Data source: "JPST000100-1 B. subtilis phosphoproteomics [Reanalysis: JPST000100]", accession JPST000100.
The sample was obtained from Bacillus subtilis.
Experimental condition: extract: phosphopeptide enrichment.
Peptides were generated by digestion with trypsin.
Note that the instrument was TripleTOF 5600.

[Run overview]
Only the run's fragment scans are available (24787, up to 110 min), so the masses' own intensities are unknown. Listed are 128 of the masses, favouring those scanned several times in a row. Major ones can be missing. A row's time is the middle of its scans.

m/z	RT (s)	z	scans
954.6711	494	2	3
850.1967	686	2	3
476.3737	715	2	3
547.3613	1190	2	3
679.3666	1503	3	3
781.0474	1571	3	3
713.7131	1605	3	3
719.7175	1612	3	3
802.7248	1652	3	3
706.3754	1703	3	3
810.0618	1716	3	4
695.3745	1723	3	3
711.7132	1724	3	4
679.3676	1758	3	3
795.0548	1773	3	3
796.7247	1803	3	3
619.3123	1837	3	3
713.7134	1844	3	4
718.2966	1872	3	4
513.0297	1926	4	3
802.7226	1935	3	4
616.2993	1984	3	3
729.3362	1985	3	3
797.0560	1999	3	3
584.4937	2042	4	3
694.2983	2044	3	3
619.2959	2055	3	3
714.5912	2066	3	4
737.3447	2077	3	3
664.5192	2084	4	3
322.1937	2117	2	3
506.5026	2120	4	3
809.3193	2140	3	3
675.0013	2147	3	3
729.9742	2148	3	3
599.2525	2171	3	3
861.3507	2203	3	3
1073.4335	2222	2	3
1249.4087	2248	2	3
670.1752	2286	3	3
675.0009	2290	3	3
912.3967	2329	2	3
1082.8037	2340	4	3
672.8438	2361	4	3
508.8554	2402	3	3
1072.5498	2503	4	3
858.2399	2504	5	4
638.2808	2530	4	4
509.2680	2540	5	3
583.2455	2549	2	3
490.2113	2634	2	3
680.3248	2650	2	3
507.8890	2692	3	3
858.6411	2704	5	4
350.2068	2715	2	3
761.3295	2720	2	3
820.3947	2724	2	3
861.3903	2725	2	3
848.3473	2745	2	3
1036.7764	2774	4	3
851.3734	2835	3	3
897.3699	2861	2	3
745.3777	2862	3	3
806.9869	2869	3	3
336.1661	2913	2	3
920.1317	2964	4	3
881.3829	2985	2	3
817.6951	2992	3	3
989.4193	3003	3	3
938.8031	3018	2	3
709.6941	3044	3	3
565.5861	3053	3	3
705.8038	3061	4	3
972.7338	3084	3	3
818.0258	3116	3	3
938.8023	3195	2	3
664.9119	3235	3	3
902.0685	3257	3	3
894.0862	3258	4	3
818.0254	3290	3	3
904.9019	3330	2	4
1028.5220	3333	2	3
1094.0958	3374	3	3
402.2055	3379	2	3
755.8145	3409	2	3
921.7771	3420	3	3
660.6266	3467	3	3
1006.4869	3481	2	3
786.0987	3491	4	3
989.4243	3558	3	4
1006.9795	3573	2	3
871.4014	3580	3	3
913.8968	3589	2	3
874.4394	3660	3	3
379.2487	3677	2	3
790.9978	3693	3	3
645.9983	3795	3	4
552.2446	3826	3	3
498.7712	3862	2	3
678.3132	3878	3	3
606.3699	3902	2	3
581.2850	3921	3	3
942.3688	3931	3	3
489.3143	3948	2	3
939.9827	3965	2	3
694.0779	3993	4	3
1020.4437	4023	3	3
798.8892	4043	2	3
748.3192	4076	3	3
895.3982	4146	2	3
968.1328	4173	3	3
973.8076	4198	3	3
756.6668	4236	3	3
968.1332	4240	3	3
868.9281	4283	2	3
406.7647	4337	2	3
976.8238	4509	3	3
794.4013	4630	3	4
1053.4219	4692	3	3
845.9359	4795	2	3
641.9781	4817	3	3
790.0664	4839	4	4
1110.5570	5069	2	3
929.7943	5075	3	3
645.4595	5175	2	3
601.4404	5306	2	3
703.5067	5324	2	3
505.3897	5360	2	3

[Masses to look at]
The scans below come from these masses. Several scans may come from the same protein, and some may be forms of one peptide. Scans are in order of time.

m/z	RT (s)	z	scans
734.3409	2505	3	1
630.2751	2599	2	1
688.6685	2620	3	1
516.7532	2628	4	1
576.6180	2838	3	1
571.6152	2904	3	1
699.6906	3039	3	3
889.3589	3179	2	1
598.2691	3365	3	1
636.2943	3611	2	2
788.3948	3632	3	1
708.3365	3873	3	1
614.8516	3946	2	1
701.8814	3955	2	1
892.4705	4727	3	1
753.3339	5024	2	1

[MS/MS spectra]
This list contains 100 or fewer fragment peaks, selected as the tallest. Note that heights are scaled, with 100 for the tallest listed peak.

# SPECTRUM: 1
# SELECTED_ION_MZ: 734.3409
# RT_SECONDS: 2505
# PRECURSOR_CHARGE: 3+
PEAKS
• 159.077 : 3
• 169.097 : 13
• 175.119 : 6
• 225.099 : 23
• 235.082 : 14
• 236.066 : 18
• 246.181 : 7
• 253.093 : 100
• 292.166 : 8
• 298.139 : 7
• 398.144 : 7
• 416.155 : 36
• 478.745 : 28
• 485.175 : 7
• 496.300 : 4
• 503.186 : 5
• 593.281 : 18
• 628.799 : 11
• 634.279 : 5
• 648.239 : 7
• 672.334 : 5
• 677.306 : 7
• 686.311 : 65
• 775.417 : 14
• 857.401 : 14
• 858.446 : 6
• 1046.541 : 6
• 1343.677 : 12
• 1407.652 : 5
Marked peaks: 253.09: b2, 416.16: b3, 225.10: a2, 775.42: y7, 235.08: b2-H2O, 169.10: int(PA), 292.17: int(YK), 398.14: b3-H2O, 485.18: b4-H2O, 298.14: int(PAE), 246.18: y2, 648.24: b5-H2O, 1407.65: y13, 503.19: b4, 159.08: int(SA)
Assignment: DHYSYKPAETSM[+15.9949]SAEELVK
Assignment confidence: fairly confident, 90%

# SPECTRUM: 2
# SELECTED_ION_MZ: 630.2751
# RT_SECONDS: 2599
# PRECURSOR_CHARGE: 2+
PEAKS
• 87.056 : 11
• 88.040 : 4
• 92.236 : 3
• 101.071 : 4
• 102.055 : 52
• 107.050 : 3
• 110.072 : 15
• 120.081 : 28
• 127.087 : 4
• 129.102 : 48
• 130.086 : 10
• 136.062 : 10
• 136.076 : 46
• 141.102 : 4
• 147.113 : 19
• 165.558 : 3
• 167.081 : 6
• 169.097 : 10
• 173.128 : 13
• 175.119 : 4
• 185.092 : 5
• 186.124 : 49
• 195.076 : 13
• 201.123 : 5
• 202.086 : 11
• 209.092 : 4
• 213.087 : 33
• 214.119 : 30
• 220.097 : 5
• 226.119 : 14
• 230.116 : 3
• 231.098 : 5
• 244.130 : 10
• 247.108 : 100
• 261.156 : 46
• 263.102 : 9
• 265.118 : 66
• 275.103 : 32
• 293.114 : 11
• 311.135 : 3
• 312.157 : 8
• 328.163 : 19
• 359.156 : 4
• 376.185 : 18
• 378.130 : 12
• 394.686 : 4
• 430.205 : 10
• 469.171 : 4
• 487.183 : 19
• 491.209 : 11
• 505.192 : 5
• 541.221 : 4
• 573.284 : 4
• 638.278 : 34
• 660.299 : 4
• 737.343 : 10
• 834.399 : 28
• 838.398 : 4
Marked peaks: 265.12: a2, 102.06: a1, 129.10: y1-H2O, 136.08: imm. Y, 261.16: y2, 638.28: y5, 213.09: int(ET-H2O), 275.10: b2-H2O, 120.08: imm. F, 147.11: y1, 376.19: y3, 173.13: int(TV-CO), 378.13: int(FDD), 491.21: y4, 87.06: imm. N, 293.11: b2, 130.09: y1-NH3, 737.34: y6, 244.13: y2-NH3, 263.10: int(FD), 201.12: int(TV), 231.10: int(ET), 505.19: b4-H2O, 838.40: y7, 359.16: y3-NH3, 88.04: imm. D
Assignment: EYETVFDDNK
Assignment confidence: confident, 99%

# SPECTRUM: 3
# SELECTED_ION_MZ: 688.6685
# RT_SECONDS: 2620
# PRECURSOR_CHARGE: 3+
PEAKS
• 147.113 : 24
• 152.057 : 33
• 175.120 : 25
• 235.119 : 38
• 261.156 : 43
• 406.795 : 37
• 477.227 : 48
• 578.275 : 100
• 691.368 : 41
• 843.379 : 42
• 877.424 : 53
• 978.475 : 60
Marked peaks: 578.28: y5, 978.48: y9, 877.42: y8, 477.23: y4, 261.16: y2, 691.37: y6, 235.12: int(PH), 147.11: y1
Assignment: YKPHGVC[+57.0215]LMTGEITSENK
Assignment confidence: fairly confident, 90%

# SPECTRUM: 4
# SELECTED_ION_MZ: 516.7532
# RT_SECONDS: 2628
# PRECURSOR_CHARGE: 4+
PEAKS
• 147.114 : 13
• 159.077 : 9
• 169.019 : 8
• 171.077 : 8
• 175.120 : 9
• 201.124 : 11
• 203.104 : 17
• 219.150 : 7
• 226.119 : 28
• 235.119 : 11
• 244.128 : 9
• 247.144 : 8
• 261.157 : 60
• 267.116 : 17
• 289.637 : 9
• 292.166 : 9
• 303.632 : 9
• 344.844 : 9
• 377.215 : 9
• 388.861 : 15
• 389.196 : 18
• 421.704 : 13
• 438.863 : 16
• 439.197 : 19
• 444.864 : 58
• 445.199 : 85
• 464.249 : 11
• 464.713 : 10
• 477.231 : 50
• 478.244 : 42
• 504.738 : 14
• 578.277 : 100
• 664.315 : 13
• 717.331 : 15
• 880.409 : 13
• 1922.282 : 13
Same neutral mass as scan 3, at another charge and at about the same time. The peaks in common include that scan's y1, y2, y4 and y5.
Marked peaks: 578.28: y5, 261.16: y2, 477.23: y4, 478.24: b8++, 147.11: y1, 421.70: b7++, 244.13: y2-NH3, 292.17: b2
Assignment: YKPHGVC[+57.0215]LMTGEITSENK
Assignment confidence: fairly confident, 90%

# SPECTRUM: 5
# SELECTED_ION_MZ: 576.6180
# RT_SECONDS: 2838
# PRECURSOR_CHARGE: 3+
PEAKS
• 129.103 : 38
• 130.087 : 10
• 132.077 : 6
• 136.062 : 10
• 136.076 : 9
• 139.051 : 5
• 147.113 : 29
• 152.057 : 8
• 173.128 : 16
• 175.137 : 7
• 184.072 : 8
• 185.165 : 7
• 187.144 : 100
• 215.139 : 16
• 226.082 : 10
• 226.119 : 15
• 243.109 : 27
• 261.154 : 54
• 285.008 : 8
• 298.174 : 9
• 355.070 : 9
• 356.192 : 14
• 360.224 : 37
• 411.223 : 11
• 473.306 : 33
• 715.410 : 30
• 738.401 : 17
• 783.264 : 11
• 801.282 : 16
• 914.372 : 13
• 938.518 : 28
Marked peaks: 261.15: y2, 129.10: y1-H2O, 360.22: y3, 473.31: y4, 715.41: y6, 147.11: y1, 801.28: b7, 356.19: int(NQL), 914.37: b8, 783.26: b7-H2O, 130.09: y1-NH3
Assignment: NDM[+15.9949]AHESLVNQLVNK
Assignment confidence: confident, 99%

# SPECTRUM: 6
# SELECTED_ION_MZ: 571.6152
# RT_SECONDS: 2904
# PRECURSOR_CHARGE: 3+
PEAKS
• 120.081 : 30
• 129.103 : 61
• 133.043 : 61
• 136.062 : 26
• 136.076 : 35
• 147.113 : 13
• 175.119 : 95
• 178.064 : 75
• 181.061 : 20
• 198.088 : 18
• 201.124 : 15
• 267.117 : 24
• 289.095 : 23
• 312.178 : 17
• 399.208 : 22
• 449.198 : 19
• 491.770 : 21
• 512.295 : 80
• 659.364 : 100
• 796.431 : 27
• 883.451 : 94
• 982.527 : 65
Marked peaks: 659.36: y5, 175.12: y1, 883.45: y7, 512.30: y4, 982.53: y8, 133.04: a1, 120.08: imm. F, 796.43: y6, 289.10: b2, 399.21: y3, 491.77: y8++, 312.18: y2, 201.12: int(LS)
Assignment: C[+57.0215]QSNQIVSHFLSHR
Assignment confidence: confident, 99%

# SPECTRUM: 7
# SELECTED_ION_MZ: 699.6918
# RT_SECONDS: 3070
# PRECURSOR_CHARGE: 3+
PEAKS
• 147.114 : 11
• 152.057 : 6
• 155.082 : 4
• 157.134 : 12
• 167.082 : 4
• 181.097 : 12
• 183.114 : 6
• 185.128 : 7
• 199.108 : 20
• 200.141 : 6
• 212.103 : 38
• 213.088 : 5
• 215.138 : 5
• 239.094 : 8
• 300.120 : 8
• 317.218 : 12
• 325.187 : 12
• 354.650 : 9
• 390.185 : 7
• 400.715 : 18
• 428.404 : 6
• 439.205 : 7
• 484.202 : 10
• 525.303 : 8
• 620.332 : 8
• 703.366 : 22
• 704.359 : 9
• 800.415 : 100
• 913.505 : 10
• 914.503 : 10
Marked peaks: 800.42: b7, 400.72: b7++, 147.11: y1, 914.50: b8 isotope, 913.51: b8
Assignment: IKGQFPEIQINSYMDSVK
Assignment confidence: doubtful, 25%
Other contenders: EMQIKKDQMIEHTISHK as its M+1 isotope [doubtful, 10%]
Different peptides fit this precursor.

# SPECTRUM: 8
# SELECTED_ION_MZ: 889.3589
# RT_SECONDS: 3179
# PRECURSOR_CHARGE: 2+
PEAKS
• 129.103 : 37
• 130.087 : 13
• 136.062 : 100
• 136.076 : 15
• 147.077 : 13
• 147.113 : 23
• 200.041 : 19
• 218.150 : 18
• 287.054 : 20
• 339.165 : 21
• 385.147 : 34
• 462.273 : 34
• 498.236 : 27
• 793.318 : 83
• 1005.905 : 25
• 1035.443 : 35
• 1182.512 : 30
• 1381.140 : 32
Marked peaks: 793.32: y6, 129.10: y1-H2O, 1035.44: y8, 385.15: b4-H3PO4, 1182.51: y9, 498.24: b5-H3PO4, 147.11: y1, 130.09: y1-NH3
Assignment: S[+79.9663]NSNLFEINC[+57.0215]NEEK
Assignment confidence: tentative, 45%
Other contenders: SNS[+79.9663]NLFEINC[+57.0215]NEEK [tentative, 45%]
The peaks do not settle the modification site.

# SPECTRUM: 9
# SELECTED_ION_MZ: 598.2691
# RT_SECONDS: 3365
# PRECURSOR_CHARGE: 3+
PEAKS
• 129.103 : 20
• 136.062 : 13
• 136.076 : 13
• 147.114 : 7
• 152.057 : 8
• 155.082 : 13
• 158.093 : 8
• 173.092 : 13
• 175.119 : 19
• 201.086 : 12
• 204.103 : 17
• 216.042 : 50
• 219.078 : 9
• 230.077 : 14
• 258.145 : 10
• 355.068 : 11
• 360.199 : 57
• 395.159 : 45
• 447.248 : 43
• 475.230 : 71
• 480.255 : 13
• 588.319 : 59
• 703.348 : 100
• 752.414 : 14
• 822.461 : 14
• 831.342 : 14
Marked peaks: 703.35: b6, 475.23: y4, 588.32: b5, 360.20: y3, 216.04: imm. Y(ph), 175.12: y1, 831.34: y6, 136.08: imm. Y, 158.09: y1-NH3
Assignment: RGNFIDMQY[+79.9663]LDANR
Assignment confidence: fairly confident, 90%

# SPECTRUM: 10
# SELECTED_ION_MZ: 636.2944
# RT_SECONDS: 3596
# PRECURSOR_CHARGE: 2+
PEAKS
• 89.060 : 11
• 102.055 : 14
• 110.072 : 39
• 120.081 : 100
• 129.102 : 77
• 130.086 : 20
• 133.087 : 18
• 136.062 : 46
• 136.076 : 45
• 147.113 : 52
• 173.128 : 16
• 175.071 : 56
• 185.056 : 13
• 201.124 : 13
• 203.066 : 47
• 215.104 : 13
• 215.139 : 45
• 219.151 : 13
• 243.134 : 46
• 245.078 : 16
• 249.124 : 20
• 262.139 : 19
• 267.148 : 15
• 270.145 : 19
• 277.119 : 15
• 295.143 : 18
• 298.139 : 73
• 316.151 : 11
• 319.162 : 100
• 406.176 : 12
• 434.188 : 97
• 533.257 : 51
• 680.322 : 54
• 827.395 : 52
Marked peaks: 319.16: y3, 120.08: imm. F, 434.19: y4, 129.10: y1-H2O, 298.14: b3-H2O, 175.07: a2, 680.32: y6, 147.11: y1, 827.40: y7, 533.26: y5, 203.07: b2, 243.13: int(IE), 215.14: int(IE-CO), 249.12: int(EF-CO), 130.09: y1-NH3, 262.14: y2, 295.14: int(FF), 173.13: int(SI-CO), 267.15: int(FF-CO), 277.12: int(EF), 102.06: imm. E, 215.10: int(VD), 201.12: int(SI), 185.06: b2-H2O, 316.15: b3
Assignment: DSIEFFVDGDK
Assignment confidence: confident, 99%

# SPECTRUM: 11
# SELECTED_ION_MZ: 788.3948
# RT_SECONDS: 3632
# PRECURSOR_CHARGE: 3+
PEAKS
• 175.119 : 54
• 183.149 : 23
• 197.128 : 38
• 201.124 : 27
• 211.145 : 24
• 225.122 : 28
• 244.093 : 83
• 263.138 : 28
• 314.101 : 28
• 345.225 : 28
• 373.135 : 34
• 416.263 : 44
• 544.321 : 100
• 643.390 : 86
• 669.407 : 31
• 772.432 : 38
Marked peaks: 544.32: y5, 643.39: y6, 175.12: y1, 416.26: y4, 772.43: y7, 225.12: b2-NH3, 345.23: y3, 263.14: int(VY), 201.12: int(VT)
Assignment: QIEAVYVVTDEDTQEVQAGLR
Assignment confidence: fairly confident, 90%

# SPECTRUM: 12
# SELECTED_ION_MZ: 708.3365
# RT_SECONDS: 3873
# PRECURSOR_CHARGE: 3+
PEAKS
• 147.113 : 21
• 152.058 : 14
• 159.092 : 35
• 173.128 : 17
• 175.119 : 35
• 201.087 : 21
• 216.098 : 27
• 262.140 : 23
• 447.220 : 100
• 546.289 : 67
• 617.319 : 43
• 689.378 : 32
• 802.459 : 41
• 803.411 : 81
Marked peaks: 447.22: y4, 803.41: y7, 546.29: y5, 159.09: imm. W, 216.10: int(QS), 262.14: y2, 147.11: y1, 201.09: int(EA)
Assignment: EYAQSIGEEAEIWAVGQDK
Assignment confidence: fairly confident, 90%

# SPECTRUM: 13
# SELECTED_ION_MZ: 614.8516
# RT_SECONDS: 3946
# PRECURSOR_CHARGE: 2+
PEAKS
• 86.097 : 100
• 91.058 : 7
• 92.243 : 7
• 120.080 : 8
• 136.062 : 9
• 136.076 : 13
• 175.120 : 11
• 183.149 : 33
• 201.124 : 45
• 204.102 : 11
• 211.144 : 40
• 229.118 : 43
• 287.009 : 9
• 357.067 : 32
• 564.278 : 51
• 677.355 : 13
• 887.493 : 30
Marked peaks: 86.10: imm. L/I, 564.28: y4, 201.12: a2, 229.12: b2, 211.14: int(IP), 183.15: int(IP-CO), 887.49: y7, 677.36: y5, 136.08: imm. Y, 175.12: y1
Assignment: DLIPIIPYER
Assignment confidence: confident, 99%

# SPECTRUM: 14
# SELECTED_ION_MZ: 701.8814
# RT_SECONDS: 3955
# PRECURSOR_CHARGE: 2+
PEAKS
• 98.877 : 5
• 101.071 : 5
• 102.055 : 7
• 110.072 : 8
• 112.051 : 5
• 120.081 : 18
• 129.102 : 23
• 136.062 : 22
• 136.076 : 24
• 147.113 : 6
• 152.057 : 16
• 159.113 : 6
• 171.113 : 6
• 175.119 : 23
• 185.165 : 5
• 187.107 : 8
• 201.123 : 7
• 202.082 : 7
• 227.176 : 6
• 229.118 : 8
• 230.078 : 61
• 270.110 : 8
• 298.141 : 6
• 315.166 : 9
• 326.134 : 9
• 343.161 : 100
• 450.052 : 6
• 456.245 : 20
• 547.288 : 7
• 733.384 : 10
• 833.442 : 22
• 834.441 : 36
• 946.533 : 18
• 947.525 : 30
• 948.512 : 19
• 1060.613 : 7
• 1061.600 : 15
Marked peaks: 343.16: b3, 230.08: b2, 834.44: y8, 947.53: y9, 175.12: y1, 456.25: b4, 733.38: y7, 315.17: a3, 326.13: b3-NH3, 229.12: int(DL), 187.11: int(SV), 202.08: a2, 201.12: int(LS), 1060.61: y10, 547.29: y5, 159.11: int(SV-CO), 227.18: int(LL)
Assignment: NDLLITSVLSGN[+0.9840]R
Assignment confidence: fairly confident, 95%

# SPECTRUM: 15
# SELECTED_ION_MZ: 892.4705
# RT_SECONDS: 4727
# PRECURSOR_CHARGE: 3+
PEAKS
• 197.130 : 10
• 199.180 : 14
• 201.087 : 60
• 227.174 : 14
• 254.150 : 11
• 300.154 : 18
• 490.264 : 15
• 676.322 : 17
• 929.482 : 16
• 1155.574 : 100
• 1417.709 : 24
Marked peaks: 1155.57: y9, 201.09: b2, 1417.71: y11, 300.15: b3, 929.48: y7, 197.13: int(VP)
Assignment: EAVVTTSSLTGIVYVPEHFIDEIR
Assignment confidence: tentative, 60%

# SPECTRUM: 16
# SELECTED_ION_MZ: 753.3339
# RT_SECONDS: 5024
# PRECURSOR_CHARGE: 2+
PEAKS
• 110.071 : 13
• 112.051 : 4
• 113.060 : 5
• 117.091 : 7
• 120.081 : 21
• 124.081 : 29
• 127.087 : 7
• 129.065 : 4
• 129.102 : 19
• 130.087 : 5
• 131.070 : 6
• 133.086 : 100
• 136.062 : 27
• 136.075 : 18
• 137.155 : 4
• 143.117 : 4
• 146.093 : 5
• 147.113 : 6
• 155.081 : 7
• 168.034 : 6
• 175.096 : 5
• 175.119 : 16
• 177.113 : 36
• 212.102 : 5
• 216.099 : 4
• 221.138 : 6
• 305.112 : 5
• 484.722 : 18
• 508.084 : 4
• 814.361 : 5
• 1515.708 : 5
Marked peaks: none made
Assignment: no reliable match

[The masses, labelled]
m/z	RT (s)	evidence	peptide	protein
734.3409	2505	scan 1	DHYSYKPAETSM[+15.9949]SAEELVK	yjoA
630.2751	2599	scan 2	EYETVFDDNK	citB
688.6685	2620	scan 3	YKPHGVC[+57.0215]LMTGEITSENK	abh
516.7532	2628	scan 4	YKPHGVC[+57.0215]LMTGEITSENK	abh
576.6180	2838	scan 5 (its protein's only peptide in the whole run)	NDM[+15.9949]AHESLVNQLVNK	ylyB (rests on one peptide)
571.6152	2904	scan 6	C[+57.0215]QSNQIVSHFLSHR	yjoA
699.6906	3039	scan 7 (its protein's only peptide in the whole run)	IKGQFPEIQINSYMDSVK (only a guess)	FtsX-like permease family protein (A0AC62A467), if the peptide is right (rests on one peptide)
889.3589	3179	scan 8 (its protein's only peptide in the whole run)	S[+79.9663]NSNLFEINC[+57.0215]NEEK (site uncertain)	wapI (rests on one peptide)
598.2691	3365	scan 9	RGNFIDMQY[+79.9663]LDANR	lepA
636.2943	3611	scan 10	DSIEFFVDGDK	abh
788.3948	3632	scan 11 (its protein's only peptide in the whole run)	QIEAVYVVTDEDTQEVQAGLR	pepA (rests on one peptide)
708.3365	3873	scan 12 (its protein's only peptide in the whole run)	EYAQSIGEEAEIWAVGQDK	gmuB (rests on one peptide)
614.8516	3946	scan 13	DLIPIIPYER	albA
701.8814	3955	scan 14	NDLLITSVLSGN[+0.9840]R	citB
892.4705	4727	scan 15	EAVVTTSSLTGIVYVPEHFIDEIR (uncertain)	yxiE, if the peptide is right
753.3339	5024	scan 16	unassigned	-

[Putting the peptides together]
- Scans 1 and 6: 2 peptides of Uncharacterized protein YjoA (yjoA, O34334). These scans cover residues 2-15 and 28-46 of its 154 residues.
- Scans 2 and 14: 2 peptides of Aconitate hydratase A (citB, P09339). These scans cover residues 537-549 and 625-634 of its 909 residues.
- Scans 3, 4 and 10: 2 peptides of Putative transition state regulator Abh (abh, P39758). These scans cover residues 32-42 and 48-65 of its 92 residues.